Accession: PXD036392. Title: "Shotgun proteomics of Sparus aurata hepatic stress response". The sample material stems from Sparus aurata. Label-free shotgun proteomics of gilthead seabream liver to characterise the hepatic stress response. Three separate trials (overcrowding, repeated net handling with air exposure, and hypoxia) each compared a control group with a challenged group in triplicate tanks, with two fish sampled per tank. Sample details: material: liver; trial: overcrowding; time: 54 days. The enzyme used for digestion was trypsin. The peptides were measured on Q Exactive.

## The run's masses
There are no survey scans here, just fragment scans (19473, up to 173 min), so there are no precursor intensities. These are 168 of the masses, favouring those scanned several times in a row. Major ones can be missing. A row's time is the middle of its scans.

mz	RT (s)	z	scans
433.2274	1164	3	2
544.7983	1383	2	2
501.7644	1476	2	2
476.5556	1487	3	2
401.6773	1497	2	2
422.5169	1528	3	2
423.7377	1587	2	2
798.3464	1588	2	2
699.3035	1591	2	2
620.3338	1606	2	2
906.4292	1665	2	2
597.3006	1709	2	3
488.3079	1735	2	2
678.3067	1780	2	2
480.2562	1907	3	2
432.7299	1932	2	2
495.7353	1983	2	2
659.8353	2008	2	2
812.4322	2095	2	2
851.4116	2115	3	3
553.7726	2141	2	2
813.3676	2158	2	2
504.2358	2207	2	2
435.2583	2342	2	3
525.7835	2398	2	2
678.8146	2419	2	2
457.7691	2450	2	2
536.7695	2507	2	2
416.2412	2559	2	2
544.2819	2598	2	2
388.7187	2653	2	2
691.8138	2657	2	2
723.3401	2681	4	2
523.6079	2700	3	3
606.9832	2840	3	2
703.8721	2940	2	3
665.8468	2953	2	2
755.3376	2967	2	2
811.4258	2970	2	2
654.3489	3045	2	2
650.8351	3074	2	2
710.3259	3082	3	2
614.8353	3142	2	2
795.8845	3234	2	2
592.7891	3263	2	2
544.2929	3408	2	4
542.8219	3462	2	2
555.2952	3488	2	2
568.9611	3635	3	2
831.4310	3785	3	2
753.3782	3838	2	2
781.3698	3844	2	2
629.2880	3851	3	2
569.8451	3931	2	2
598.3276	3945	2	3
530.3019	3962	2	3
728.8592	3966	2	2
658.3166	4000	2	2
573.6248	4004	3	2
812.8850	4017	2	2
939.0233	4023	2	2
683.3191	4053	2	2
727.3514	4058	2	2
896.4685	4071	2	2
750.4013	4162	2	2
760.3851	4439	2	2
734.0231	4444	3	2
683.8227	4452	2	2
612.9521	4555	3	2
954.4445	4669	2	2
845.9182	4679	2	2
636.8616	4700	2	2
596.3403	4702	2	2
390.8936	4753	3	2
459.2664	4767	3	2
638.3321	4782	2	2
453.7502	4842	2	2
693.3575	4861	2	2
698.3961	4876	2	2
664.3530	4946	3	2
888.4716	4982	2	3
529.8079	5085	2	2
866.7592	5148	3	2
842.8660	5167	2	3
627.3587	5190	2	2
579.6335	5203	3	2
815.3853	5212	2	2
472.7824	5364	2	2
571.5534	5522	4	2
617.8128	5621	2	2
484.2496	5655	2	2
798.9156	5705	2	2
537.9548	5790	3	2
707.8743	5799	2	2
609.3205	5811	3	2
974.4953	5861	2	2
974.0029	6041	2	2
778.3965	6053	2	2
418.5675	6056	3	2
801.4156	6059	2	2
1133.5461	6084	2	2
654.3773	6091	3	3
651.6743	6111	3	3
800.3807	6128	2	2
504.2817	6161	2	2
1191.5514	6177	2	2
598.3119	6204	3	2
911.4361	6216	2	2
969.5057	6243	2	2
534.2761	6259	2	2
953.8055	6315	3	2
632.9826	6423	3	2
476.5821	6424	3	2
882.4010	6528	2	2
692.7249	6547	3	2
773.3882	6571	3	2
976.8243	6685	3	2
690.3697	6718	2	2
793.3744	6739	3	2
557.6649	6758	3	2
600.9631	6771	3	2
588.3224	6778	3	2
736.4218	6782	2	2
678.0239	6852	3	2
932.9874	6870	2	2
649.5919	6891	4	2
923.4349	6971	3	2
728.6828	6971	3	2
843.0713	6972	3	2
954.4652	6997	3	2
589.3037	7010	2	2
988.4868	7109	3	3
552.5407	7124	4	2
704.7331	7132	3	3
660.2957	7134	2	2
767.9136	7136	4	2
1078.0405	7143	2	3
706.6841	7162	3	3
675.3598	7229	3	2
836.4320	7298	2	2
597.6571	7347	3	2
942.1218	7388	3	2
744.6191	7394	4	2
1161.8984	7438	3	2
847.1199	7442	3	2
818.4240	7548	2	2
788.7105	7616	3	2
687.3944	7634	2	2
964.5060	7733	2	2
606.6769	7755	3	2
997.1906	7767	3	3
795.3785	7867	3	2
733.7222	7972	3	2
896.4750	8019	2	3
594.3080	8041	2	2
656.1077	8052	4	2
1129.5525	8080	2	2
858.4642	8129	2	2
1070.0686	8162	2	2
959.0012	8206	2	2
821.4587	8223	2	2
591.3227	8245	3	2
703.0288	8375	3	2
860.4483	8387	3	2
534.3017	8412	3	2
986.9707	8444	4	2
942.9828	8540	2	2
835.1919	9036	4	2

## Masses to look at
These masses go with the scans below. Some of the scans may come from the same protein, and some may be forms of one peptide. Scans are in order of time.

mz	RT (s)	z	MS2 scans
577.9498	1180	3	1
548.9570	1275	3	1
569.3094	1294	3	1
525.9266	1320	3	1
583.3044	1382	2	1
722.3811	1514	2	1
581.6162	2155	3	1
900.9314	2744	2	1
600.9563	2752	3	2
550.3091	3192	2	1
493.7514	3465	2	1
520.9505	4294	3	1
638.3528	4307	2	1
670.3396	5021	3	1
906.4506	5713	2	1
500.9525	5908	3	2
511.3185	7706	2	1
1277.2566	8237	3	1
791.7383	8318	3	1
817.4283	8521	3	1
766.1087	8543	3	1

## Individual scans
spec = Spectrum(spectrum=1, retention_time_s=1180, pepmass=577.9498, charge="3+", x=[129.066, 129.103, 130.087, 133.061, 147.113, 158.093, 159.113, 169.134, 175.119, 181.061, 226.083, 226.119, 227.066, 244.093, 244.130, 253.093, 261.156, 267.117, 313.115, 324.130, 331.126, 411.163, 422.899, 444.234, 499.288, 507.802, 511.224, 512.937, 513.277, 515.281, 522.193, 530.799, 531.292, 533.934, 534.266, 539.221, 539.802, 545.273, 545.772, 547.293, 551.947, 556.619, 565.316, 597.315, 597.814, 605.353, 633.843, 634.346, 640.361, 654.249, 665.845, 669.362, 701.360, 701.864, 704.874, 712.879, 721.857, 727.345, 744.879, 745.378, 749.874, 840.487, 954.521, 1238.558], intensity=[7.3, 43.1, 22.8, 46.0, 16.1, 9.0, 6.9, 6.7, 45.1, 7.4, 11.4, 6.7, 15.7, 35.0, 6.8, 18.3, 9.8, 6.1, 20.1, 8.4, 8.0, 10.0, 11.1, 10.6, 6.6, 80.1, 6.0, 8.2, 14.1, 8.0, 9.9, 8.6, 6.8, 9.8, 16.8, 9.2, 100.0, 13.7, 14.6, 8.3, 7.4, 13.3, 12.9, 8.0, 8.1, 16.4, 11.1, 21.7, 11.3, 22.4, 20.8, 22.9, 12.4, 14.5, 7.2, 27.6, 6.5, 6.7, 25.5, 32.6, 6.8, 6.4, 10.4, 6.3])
Putative peptide: DQSAHDPVGRPIM(+15.99)HR
Assignment confidence: 99%
Source protein: Xanthine dehydrogenase/oxidase (LOC115577014, A0A671YSL1)
Ion assignments: 175.119 y1, 539.802 y9 2+, 597.315 y10 2+, 665.845 y11 2+, 701.360 y12 2+, 744.879 y13 2+, 244.093 b2, 331.126 b3, 539.221 b5, 654.249 b6, 158.093 y1-NH3, 605.353 y5-CH4SO, 507.802 y9-CH4SO 2+, 531.292 y9-NH3 2+, 565.316 y10-CH4SO 2+, 633.843 y11-CH4SO 2+, 669.362 y12-CH4SO 2+, 712.879 y13-CH4SO 2+, 226.083 b2-H2O, 227.066 b2-NH3, 313.115 b3-H2O, 522.193 b5-NH3, 511.224 a5, 556.619 prec-CH4SO 3+, 324.130 int(AHD), 411.163 int(SAHD), 597.814 y10 2+ M+1, 701.864 y12 2+ M+1, 745.378 y13 2+ M+1

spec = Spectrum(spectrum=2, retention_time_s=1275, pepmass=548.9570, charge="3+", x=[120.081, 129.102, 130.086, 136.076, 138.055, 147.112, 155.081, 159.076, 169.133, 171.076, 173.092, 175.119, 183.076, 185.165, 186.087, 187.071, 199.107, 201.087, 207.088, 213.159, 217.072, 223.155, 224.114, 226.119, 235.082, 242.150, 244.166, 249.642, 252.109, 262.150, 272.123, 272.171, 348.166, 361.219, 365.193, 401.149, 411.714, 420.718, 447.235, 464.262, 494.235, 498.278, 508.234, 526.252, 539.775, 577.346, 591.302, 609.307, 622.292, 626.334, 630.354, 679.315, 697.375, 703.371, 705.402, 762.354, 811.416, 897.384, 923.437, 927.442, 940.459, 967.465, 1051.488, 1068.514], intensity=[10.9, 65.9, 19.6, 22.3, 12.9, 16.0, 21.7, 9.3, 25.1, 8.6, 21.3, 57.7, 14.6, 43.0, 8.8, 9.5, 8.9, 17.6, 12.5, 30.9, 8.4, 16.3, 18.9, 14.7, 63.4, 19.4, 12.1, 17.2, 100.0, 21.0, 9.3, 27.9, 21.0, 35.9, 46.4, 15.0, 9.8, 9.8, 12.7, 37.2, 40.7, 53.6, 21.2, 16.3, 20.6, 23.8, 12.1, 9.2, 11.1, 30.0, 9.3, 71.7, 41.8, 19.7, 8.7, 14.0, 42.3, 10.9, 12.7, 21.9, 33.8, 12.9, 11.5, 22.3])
Putative peptide: NHIVLQENAQHVSR
Assignment confidence: 99%
Source protein: CWF19-like protein 1 (CWF19L1, A0A671YAG3)
Ion assignments: 175.119 y1, 262.150 y2, 361.219 y3, 498.278 y4, 249.642 y4 2+, 626.334 y5, 697.375 y6, 811.416 y7, 940.459 y8, 1068.514 y9, 591.302 y10 2+, 252.109 b2, 365.193 b3, 464.262 b4, 577.346 b5, 705.402 b6, 609.307 y5-NH3, 923.437 y8-NH3, 1051.488 y9-NH3, 526.252 y9-NH3 2+, 235.082 b2-NH3, 348.166 b3-NH3, 447.235 b4-NH3, 224.114 a2, 185.165 int(IV-CO), 186.087 int(NA), 213.159 int(IV), 242.150 int(LQ)

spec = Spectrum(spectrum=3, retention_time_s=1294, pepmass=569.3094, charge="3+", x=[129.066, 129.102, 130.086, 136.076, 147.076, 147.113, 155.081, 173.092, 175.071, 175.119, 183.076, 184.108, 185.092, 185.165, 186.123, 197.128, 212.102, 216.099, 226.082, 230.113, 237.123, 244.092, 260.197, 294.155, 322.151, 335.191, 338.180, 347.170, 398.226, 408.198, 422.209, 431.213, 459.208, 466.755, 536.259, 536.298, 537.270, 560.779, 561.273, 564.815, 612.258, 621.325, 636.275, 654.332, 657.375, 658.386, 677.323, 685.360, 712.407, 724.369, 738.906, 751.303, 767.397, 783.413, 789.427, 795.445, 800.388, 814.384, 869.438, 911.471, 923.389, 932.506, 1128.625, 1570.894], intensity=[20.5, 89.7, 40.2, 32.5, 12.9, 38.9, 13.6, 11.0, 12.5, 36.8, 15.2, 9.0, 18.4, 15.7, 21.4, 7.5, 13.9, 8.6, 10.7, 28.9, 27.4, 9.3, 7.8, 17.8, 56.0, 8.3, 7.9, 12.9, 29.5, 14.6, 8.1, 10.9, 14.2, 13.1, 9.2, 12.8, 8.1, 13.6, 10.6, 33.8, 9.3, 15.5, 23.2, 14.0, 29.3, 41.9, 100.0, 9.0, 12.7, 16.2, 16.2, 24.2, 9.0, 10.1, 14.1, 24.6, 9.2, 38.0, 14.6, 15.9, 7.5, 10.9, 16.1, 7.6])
Putative peptide: GATYGKPVHHGVNQIK
Assignment confidence: 99%
Source protein: Ribosomal protein L15 (RPL15, A0A671W7R3)
Ion assignments: 147.113 y1, 260.197 y2, 658.386 y6, 795.445 y7, 398.226 y7 2+, 932.506 y8, 466.755 y8 2+, 1128.625 y10, 564.815 y10 2+, 657.375 y12 2+, 738.906 y13 2+, 789.427 y14 2+, 129.066 b2, 230.113 b3, 338.180 b7 2+, 911.471 b9, 129.102 y1-H2O, 130.086 y1-NH3, 212.102 b3-H2O, 561.273 b6-NH3, 294.155 int(HGV), 408.198 int(HGVN), 431.213 int(VHHG), 136.076 Imm-Y

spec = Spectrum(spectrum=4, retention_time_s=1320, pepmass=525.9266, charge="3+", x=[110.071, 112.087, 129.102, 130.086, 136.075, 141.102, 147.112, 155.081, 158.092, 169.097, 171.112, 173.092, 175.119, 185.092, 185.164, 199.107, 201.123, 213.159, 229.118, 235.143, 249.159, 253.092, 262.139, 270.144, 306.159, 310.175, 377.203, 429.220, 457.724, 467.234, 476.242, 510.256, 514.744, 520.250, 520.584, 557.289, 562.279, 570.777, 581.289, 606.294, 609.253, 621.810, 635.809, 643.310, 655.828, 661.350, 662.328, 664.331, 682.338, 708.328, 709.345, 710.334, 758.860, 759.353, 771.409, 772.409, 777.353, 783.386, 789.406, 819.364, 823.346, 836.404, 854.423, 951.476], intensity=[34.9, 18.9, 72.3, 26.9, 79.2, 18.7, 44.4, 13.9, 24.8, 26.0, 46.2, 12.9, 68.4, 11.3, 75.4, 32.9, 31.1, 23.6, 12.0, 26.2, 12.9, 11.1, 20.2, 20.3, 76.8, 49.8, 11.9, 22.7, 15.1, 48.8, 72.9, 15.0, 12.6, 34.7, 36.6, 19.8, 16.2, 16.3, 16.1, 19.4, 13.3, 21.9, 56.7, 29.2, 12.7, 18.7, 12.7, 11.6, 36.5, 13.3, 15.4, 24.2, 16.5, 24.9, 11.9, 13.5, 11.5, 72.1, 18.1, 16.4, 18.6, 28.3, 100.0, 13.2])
Putative peptide: RGTNVDRDNLEMR
Assignment confidence: 99%
Source protein: Caspase-6 (CASP6, A0A671WS89)
Ion assignments: 175.119 y1, 306.159 y2, 662.328 y5, 777.353 y6, 467.234 y7 2+, 710.334 y12 2+, 158.092 b3 2+, 429.220 b4, 643.310 b6, 457.724 b8 2+, 514.744 b9 2+, 635.809 b11 2+, 562.279 b10-H2O 2+, 520.250 prec-NH3 3+, 112.087 Imm-R-NH3, 520.584 prec-NH3 3+ M+1

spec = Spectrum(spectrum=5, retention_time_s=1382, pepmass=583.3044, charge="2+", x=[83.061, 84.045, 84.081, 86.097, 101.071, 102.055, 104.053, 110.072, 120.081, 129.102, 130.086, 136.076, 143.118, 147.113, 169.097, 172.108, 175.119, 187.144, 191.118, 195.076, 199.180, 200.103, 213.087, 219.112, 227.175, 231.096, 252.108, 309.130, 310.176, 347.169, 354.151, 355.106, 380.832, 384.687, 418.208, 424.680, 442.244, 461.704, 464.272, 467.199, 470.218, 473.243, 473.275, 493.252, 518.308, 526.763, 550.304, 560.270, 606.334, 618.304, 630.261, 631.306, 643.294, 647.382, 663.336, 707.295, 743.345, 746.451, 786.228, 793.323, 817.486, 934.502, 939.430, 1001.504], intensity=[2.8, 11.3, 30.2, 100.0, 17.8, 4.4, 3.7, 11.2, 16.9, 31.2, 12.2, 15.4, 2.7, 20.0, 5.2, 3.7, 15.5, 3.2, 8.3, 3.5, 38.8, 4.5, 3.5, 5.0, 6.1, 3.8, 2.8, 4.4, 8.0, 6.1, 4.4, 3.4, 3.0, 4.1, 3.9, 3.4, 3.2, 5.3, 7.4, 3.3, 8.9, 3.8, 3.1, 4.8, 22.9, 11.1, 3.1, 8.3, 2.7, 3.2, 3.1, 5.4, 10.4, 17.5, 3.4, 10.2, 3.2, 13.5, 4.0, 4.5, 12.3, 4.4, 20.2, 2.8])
Putative peptide: IIGNHASYYK
Assignment confidence: 99%
Source protein: 26S proteasome non-ATPase regulatory subunit 13 (PSMD13, A0A671WTY6)
Ion assignments: 147.113 y1, 310.176 y2, 473.243 y3, 560.270 y4, 631.306 y5, 384.687 y6 2+, 939.430 y8, 470.218 y8 2+, 526.763 y9 2+, 227.175 b2, 606.334 b6, 129.102 y1-H2O, 130.086 y1-NH3, 461.704 y8-NH3 2+, 199.180 a2, 252.108 int(NH), 309.130 int(GNH), 84.081 Imm-K-NH3, 86.097 Imm-L/I, 110.072 Imm-H, 136.076 Imm-Y

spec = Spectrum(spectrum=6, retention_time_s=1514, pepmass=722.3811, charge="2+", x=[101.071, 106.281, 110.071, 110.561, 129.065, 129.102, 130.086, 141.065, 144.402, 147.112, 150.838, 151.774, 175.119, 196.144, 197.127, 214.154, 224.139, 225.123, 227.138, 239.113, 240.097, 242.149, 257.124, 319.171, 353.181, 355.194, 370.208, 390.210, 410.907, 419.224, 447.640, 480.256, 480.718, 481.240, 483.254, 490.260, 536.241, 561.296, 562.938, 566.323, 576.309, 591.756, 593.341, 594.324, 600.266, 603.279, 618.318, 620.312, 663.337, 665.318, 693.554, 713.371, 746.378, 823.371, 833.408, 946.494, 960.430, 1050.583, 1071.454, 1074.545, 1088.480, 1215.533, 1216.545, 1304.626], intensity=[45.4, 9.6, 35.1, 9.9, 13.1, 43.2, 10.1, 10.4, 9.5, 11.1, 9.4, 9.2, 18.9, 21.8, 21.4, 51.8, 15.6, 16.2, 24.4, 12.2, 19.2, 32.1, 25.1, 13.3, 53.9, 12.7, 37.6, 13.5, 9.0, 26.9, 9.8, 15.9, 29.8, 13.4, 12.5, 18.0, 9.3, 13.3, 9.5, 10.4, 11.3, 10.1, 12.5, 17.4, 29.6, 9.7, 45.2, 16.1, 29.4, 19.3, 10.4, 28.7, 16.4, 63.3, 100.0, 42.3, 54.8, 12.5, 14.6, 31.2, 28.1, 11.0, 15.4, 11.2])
Putative peptide: QLQQISQGAASGGAK
Assignment confidence: 99%
Source protein: Cytoplasmic dynein 1 heavy chain 1 (DYNC1H1, A0A671V6I0)
Ion assignments: 147.112 y1, 419.224 y5, 490.260 y6, 561.296 y7, 618.318 y8, 746.378 y9, 833.408 y10, 946.494 y11, 1074.545 y12, 242.149 b2, 370.208 b3, 129.102 y1-H2O, 130.086 y1-NH3, 224.139 b2-H2O, 225.123 b2-NH3, 353.181 b3-NH3, 480.256 b4-H2O, 481.240 b4-NH3, 593.341 b5-H2O, 594.324 b5-NH3, 101.071 a1, 214.154 a2, 713.371 prec-H2O 2+, 129.065 int(GA), 257.124 int(QQ)

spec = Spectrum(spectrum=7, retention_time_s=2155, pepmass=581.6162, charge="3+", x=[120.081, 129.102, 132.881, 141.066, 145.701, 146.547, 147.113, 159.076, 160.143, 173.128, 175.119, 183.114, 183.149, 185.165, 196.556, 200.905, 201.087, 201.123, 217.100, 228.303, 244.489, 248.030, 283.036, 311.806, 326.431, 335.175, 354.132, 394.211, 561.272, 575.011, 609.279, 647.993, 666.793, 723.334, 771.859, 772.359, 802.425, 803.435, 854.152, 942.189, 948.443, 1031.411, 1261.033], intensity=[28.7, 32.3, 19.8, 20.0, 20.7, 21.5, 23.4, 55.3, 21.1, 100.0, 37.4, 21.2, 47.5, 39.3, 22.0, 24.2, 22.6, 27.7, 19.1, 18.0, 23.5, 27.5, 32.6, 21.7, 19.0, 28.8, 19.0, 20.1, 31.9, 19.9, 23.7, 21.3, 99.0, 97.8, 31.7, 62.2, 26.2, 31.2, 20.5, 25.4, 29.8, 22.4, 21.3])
Putative peptide: SIPLDEGEDEAQRQR
Assignment confidence: 90%
Source protein: Cytoplasmic dynein 1 heavy chain 1 (DYNC1H1, A0A671V6I0)
Ion assignments: 175.119 y1, 394.211 y6 2+, 609.279 y10 2+, 666.793 y11 2+, 723.334 y12 2+, 771.859 y13 2+, 201.123 b2, 183.114 b2-H2O, 173.128 a2

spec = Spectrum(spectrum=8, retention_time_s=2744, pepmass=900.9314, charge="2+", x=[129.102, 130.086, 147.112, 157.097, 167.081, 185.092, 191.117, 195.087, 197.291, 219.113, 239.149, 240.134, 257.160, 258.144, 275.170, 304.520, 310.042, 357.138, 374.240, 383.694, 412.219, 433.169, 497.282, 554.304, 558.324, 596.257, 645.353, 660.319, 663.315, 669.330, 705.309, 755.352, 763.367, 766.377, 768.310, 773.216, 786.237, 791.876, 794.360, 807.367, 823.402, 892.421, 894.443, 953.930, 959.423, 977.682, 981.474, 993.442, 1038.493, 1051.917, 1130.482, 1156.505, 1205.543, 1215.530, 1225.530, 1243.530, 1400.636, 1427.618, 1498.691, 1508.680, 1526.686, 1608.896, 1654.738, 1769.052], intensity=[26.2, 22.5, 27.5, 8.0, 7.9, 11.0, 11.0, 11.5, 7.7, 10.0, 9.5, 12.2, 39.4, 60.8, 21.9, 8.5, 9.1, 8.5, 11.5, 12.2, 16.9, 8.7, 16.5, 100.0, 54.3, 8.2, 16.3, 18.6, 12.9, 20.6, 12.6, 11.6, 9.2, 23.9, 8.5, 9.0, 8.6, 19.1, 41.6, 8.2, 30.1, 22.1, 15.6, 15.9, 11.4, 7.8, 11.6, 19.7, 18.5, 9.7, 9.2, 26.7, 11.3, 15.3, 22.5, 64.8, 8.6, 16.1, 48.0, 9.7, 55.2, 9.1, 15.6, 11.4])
Putative peptide: FAGPYDRGEYSPSVQK
Assignment confidence: 99%
Source protein: Uricase (uox, A0A671YRD6)
Ion assignments: 147.112 y1, 275.170 y2, 374.240 y3, 558.324 y5, 645.353 y6, 763.367 y13 2+, 791.876 y14 2+, 219.113 b2, 807.367 b7, 993.442 b9, 1156.505 b10, 1243.530 b11, 1427.618 b13, 1526.686 b14, 1654.738 b15, 129.102 y1-H2O, 130.086 y1-NH3, 257.160 y2-H2O, 258.144 y2-NH3, 1225.530 b11-H2O, 705.309 b13-H2O 2+, 1508.680 b14-H2O, 191.117 a2, 1498.691 a14, 892.421 prec-NH3 2+, 157.097 int(SP-CO), 167.081 int(SP-H2O), 185.092 int(SP), 412.219 int(PSVQ), 433.169 int(GPYD)

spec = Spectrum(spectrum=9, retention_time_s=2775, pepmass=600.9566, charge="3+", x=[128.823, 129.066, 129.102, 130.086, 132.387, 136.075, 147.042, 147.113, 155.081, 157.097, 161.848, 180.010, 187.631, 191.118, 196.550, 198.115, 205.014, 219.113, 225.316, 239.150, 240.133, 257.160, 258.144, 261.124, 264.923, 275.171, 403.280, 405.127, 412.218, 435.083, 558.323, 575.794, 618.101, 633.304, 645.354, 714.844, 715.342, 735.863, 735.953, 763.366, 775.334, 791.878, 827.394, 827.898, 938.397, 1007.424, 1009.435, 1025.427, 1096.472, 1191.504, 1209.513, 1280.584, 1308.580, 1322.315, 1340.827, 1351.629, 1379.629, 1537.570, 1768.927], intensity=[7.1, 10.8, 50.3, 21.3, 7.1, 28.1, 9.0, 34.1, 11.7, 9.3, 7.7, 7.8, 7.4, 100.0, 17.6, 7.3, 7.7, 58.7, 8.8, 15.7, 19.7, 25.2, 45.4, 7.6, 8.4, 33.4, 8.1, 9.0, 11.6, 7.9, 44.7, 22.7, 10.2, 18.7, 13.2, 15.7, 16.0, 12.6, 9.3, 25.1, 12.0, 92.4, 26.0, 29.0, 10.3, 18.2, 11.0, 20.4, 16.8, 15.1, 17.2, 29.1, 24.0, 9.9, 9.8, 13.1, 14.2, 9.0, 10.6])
The same neutral mass as scan 8, at another charge. Recurring here: scan 8's b2, y1, y2, y5, y6, y13 2+ and y14 2+.
Putative peptide: FAGPYDRGEYSPSVQK
Assignment confidence: 99%
Source protein: Uricase (uox, A0A671YRD6)
Ion assignments: 147.113 y1, 275.171 y2, 558.323 y5, 645.354 y6, 575.794 y10 2+, 633.304 y11 2+, 714.844 y12 2+, 763.366 y13 2+, 791.878 y14 2+, 827.394 y15 2+, 219.113 b2, 129.102 y1-H2O, 130.086 y1-NH3, 257.160 y2-H2O, 258.144 y2-NH3, 191.118 a2, 129.066 int(AG), 155.081 int(GP), 261.124 int(PY), 412.218 int(PSVQ), 136.075 Imm-Y, 715.342 y12 2+ M+1, 827.898 y15 2+ M+1

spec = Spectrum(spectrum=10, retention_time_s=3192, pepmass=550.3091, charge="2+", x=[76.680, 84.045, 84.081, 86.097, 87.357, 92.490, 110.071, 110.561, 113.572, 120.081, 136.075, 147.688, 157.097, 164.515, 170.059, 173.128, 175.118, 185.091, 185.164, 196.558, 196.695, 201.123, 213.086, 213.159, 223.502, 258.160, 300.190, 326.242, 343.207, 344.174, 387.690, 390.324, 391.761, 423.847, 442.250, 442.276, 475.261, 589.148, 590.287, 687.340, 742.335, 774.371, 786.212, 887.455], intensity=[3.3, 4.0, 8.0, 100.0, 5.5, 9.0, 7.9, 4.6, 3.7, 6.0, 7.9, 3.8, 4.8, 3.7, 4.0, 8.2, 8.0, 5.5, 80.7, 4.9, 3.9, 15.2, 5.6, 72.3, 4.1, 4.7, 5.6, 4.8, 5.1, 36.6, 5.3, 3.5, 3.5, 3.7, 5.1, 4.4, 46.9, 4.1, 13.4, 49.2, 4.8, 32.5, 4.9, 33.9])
Putative peptide: LVISPDGGVSR
Assignment confidence: 99%
Source protein: Allantoate amidinohydrolase (S4W3N7)
Ion assignments: 175.118 y1, 475.261 y5, 590.287 y6, 687.340 y7, 344.174 y7 2+, 774.371 y8, 387.690 y8 2+, 887.455 y9, 213.159 b2, 326.242 b3, 343.207 y3-H2O, 185.164 a2, 157.097 int(GV), 173.128 int(IS-CO), 185.091 int(SP), 201.123 int(IS), 213.086 int(PD), 300.190 int(VIS), 86.097 Imm-L/I

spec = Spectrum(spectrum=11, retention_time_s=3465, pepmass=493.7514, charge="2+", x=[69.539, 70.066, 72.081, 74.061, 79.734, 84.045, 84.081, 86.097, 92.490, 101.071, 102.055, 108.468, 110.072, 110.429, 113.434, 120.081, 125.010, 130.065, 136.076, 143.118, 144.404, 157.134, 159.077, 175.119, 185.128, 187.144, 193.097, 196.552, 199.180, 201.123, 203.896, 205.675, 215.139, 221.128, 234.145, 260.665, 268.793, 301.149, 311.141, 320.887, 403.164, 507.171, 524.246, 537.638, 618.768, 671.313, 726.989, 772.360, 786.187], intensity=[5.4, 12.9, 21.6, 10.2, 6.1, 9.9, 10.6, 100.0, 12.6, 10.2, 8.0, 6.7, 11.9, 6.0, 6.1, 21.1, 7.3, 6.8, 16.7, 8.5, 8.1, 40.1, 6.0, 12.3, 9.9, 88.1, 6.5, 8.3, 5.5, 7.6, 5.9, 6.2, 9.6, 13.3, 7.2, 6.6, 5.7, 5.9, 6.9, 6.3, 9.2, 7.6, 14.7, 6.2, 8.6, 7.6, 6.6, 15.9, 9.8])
Putative peptide: TLTFYGER
Assignment confidence: 99%
Source protein: Xanthine dehydrogenase/oxidase (LOC115577014, A0A671YSL1)
Ion assignments: 175.119 y1, 524.246 y4, 671.313 y5, 772.360 y6, 215.139 b2, 74.061 a1, 187.144 a2, 311.141 int(FY), 84.045 Imm-E-H2O, 86.097 Imm-L/I, 102.055 Imm-E, 120.081 Imm-F, 136.076 Imm-Y

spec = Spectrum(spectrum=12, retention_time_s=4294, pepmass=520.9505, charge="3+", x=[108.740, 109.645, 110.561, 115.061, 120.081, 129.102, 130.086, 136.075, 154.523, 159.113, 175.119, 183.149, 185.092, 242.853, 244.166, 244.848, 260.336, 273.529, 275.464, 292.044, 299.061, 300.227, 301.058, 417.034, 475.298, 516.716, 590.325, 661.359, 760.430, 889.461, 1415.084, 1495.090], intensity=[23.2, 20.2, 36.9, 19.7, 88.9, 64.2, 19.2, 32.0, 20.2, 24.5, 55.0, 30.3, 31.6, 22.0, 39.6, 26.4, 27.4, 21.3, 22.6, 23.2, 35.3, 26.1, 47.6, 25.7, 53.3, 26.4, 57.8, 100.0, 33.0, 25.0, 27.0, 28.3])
Putative peptide: LPSVQFEVADATKR
Assignment confidence: 90%
Source protein: phosphoethanolamine N-methyltransferase (pmt, A0A671VYI3)
Ion assignments: 175.119 y1, 475.298 y4, 590.325 y5, 661.359 y6, 760.430 y7, 183.149 a2, 120.081 Imm-F

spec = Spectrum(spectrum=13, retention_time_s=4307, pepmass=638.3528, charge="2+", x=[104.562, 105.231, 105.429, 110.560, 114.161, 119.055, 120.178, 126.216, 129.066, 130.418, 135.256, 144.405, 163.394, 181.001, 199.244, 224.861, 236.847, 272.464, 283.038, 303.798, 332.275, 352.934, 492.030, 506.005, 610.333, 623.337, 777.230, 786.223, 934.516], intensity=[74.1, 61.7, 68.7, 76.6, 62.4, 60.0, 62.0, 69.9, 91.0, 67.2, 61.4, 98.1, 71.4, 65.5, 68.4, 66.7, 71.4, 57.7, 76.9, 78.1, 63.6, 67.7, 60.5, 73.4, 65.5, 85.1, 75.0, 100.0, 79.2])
Putative peptide: QVNPTLYALEK
Assignment confidence: 60%
Source protein: Adenosine deaminase RNA specific (adar, A0A671WCS5), if the peptide is right
Ion assignments: 623.337 y5, 934.516 y8

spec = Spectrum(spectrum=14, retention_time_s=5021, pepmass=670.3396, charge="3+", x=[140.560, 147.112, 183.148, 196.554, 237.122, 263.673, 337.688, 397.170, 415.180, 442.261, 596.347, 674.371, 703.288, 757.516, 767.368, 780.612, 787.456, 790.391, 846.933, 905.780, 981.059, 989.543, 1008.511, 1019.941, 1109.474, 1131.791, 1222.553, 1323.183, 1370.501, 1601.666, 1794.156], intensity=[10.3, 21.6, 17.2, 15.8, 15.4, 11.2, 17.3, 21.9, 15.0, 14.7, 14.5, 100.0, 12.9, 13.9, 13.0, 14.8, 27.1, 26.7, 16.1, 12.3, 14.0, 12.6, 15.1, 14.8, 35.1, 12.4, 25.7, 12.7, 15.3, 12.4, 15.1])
Putative peptide: KDYLTGDNSDIIPTDTIK
Assignment confidence: 90%
Source protein: Uricase (uox, A0A671YRD6)
Ion assignments: 147.112 y1, 674.371 y6, 337.688 y6 2+, 787.456 y7, 1109.474 b10, 1222.553 b11, 767.368 b14 2+, 442.261 y8-NH3 2+, 415.180 int(PTDT)

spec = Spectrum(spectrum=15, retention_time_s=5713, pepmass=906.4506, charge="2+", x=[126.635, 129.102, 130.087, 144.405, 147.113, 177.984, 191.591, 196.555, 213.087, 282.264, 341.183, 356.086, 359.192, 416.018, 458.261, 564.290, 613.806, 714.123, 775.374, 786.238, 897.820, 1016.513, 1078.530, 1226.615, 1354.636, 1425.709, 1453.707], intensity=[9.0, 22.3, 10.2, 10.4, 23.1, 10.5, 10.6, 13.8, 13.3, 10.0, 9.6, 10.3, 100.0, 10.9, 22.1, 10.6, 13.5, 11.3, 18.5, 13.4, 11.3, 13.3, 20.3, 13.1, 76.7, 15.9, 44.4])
Putative peptide: SVGYRPDFVGFEVPDK
Assignment confidence: 90%
Source protein: Hypoxanthine phosphoribosyltransferase (HPRT1, A0A671X0N9)
Ion assignments: 147.113 y1, 359.192 y3, 458.261 y4, 775.374 b7, 1078.530 b10, 1354.636 b12, 1453.707 b13, 129.102 y1-H2O, 130.087 y1-NH3, 341.183 y3-H2O, 1425.709 a13, 213.087 int(PD)

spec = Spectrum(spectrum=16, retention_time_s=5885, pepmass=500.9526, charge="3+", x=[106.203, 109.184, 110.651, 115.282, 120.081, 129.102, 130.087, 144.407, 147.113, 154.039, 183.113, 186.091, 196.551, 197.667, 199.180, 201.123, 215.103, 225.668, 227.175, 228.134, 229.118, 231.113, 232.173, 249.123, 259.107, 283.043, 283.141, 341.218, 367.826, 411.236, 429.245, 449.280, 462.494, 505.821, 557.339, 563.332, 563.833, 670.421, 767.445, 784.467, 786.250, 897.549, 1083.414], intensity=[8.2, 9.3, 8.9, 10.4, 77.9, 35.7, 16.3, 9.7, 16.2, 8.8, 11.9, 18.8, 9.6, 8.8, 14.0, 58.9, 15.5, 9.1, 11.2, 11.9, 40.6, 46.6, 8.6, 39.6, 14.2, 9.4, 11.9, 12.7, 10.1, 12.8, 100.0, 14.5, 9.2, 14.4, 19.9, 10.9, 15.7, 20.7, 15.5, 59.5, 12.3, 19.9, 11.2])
Putative peptide: EFVDLLNLKPGQK
Assignment confidence: 99%
Source protein: phosphoethanolamine N-methyltransferase (pmt, A0A671VYI3)
Ion assignments: 147.113 y1, 429.245 y4, 557.339 y5, 670.421 y6, 784.467 y7, 897.549 y8, 449.280 y8 2+, 505.821 y9 2+, 563.332 y10 2+, 129.102 y1-H2O, 130.087 y1-NH3, 411.236 y4-H2O, 767.445 y7-NH3, 259.107 b2-H2O, 249.123 a2, 199.180 int(LL-CO), 201.123 int(DL-CO), 215.103 int(VD), 227.175 int(LL), 228.134 int(LN), 229.118 int(DL), 283.141 int(PGQ), 341.218 int(LLN), 120.081 Imm-F

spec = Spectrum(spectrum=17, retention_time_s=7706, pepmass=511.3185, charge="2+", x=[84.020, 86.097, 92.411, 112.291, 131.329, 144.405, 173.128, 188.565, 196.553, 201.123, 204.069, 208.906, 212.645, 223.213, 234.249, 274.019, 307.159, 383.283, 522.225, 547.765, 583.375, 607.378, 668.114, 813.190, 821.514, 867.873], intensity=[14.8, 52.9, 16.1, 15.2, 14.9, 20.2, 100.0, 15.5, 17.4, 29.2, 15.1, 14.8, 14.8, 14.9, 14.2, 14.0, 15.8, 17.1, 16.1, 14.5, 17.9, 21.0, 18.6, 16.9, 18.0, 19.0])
Putative peptide: SLTLSLLFK
Assignment confidence: 90%
Source protein: Xanthine dehydrogenase/oxidase (LOC115577014, A0A671YSL1)
Ion assignments: 607.378 y5, 821.514 y7, 201.123 b2, 173.128 a2, 86.097 Imm-L/I

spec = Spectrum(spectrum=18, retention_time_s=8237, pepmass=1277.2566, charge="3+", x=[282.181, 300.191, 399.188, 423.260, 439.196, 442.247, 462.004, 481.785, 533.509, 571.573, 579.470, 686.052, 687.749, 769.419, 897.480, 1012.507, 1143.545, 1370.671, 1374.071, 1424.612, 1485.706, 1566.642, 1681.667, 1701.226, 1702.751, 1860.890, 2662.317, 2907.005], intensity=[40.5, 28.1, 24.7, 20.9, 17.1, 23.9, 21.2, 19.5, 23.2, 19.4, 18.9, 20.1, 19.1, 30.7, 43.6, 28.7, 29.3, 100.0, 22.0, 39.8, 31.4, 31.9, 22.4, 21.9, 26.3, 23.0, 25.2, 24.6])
Putative peptide: LVSLSEQNLVDC(+57.02)SRPEGNEGC(+57.02)N(+0.98)GGLMDQAFQYIK
Assignment confidence: 90%
Source protein: Cathepsin L (CTSL, A0A2R2YUM7)
Ion assignments: 423.260 y3, 769.419 y6, 897.480 y7, 1012.507 y8, 1143.545 y9, 1370.671 y12, 1485.706 y13, 1702.751 y15, 1374.071 y24 2+, 300.191 b3, 282.181 b3-H2O, 439.196 int(FQY)

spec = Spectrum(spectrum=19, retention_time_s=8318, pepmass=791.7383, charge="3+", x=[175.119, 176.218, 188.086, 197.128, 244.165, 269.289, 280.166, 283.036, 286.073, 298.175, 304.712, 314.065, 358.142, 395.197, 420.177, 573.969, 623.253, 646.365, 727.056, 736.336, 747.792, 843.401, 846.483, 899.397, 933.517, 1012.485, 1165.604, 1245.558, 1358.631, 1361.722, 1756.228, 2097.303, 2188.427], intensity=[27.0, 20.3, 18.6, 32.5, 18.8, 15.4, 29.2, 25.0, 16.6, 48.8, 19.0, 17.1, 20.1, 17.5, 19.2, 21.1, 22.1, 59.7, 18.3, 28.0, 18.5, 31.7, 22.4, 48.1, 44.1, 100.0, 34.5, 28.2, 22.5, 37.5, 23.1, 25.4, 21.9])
Putative peptide: HN(+0.98)GAQNLYIPVTMSSIPVFQR
Assignment confidence: 75%
Alternative assignments: HNGAQN(+0.98)LYIPVTMSSIPVFQR - 10%
Source protein: Neutral alpha-glucosidase AB (GANAB, A0A671WPC5)
Ion assignments for the leading candidate: 175.119 y1, 646.365 y5, 846.483 y7, 933.517 y8, 1165.604 y10, 1361.722 y12, 623.253 b6, 736.336 b7, 899.397 b8, 1012.485 b9, 197.128 int(PV), 280.166 int(PVT-H2O), 298.175 int(PVT)

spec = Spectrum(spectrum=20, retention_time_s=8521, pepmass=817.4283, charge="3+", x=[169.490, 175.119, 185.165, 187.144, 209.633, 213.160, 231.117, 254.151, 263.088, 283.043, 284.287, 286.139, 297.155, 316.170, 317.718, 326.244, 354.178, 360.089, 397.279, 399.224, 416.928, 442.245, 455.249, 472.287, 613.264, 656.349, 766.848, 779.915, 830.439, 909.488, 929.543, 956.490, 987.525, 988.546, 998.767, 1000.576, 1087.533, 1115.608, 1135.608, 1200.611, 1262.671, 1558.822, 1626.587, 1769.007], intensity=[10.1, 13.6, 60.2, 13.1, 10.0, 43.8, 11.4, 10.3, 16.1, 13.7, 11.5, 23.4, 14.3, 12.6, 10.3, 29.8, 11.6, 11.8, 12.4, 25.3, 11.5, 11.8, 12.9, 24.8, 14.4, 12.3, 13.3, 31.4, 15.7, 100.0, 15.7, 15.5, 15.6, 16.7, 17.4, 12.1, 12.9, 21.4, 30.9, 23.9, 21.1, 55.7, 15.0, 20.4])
Putative peptide: KLIEDVEEMLNNLPGVTSVHGR
Assignment confidence: 90%
Source protein: 26S proteasome non-ATPase regulatory subunit 13 (PSMD13, A0A671WTY6)
Ion assignments: 175.119 y1, 656.349 y6, 909.488 y9, 455.249 y9 2+, 956.490 b8, 1087.533 b9, 1200.611 b10, 254.151 int(PGV)
Looks chimeric with: LVLAMMMTPAQFDAAELREAIK [z=3] - 213.160 b2, 326.244 b3, 397.279 b4, 929.543 y8, 1000.576 y9, 1115.608 y10, 1262.671 y11, 1558.822 y14

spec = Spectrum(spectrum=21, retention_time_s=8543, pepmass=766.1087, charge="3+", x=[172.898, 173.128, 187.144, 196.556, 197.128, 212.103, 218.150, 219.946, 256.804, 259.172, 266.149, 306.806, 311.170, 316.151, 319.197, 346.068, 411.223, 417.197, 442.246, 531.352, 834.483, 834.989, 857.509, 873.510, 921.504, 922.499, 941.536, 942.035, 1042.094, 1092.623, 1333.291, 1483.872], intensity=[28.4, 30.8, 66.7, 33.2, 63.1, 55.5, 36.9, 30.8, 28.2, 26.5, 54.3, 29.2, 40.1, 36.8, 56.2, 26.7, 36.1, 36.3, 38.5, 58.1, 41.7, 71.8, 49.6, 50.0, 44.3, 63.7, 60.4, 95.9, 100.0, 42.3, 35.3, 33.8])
Putative peptide: ITSLDVSEALRLPGVVDVITAK
Assignment confidence: 60%
Source protein: Xanthine dehydrogenase/oxidase (LOC115577014, A0A671YSL1), if the peptide is right
Ion assignments: 218.150 y2, 319.197 y3, 531.352 y5, 834.483 y16 2+, 941.536 y18 2+, 197.128 b2-H2O, 187.144 a2, 316.151 int(SLD), 417.197 int(TSLD), 834.989 y16 2+ M+1, 942.035 y18 2+ M+1

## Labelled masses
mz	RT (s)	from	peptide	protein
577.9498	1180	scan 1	DQSAHDPVGRPIM(+15.99)HR	Xanthine dehydrogenase/oxidase (A0A671YSL1)
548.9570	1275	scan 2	NHIVLQENAQHVSR	CWF19L1
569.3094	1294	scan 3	GATYGKPVHHGVNQIK	RPL15
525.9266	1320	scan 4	RGTNVDRDNLEMR	CASP6
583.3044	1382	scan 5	IIGNHASYYK	PSMD13
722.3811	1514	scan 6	QLQQISQGAASGGAK	DYNC1H1
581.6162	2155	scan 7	SIPLDEGEDEAQRQR	DYNC1H1
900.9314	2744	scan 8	FAGPYDRGEYSPSVQK	uox
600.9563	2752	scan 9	FAGPYDRGEYSPSVQK	uox
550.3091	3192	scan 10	LVISPDGGVSR	Allantoate amidinohydrolase (S4W3N7)
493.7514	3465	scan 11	TLTFYGER	Xanthine dehydrogenase/oxidase (A0A671YSL1)
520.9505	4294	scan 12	LPSVQFEVADATKR	pmt
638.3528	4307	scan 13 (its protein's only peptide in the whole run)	QVNPTLYALEK (uncertain)	adar, if the peptide is right (rests on one peptide)
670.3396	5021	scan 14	KDYLTGDNSDIIPTDTIK	uox
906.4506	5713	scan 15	SVGYRPDFVGFEVPDK	HPRT1
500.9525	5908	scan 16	EFVDLLNLKPGQK	pmt
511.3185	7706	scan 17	SLTLSLLFK	Xanthine dehydrogenase/oxidase (A0A671YSL1)
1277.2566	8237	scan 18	LVSLSEQNLVDC(+57.02)SRPEGNEGC(+57.02)N(+0.98)GGLMDQAFQYIK	CTSL
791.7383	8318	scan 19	HN(+0.98)GAQNLYIPVTMSSIPVFQR (site uncertain)	GANAB
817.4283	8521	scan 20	KLIEDVEEMLNNLPGVTSVHGR	PSMD13
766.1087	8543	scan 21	ITSLDVSEALRLPGVVDVITAK (uncertain)	Xanthine dehydrogenase/oxidase (A0A671YSL1), if the peptide is right

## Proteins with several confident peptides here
- Scans 1, 11 and 17: 3 peptides of Xanthine dehydrogenase/oxidase (LOC115577014, A0A671YSL1). These scans cover residues 222-229, 506-514 and 557-571 of its 1330 residues. Scan 21 may belong here too.
- Scans 5 and 20: 2 peptides of 26S proteasome non-ATPase regulatory subunit 13 (PSMD13, A0A671WTY6). These scans cover residues 135-156 and 167-176 of its 409 residues.
- Scans 6 and 7: 2 peptides of Cytoplasmic dynein 1 heavy chain 1 (DYNC1H1, A0A671V6I0). These scans cover residues 2381-2395 and 4483-4497 of its 4640 residues.
- Scans 8, 9 and 14: 2 peptides of Uricase (uox, A0A671YRD6). These scans cover residues 50-67 and 217-232 of its 299 residues.
- Scans 12 and 16: 2 peptides of phosphoethanolamine N-methyltransferase (pmt, A0A671VYI3). These scans cover residues 273-285 and 330-343 of its 492 residues.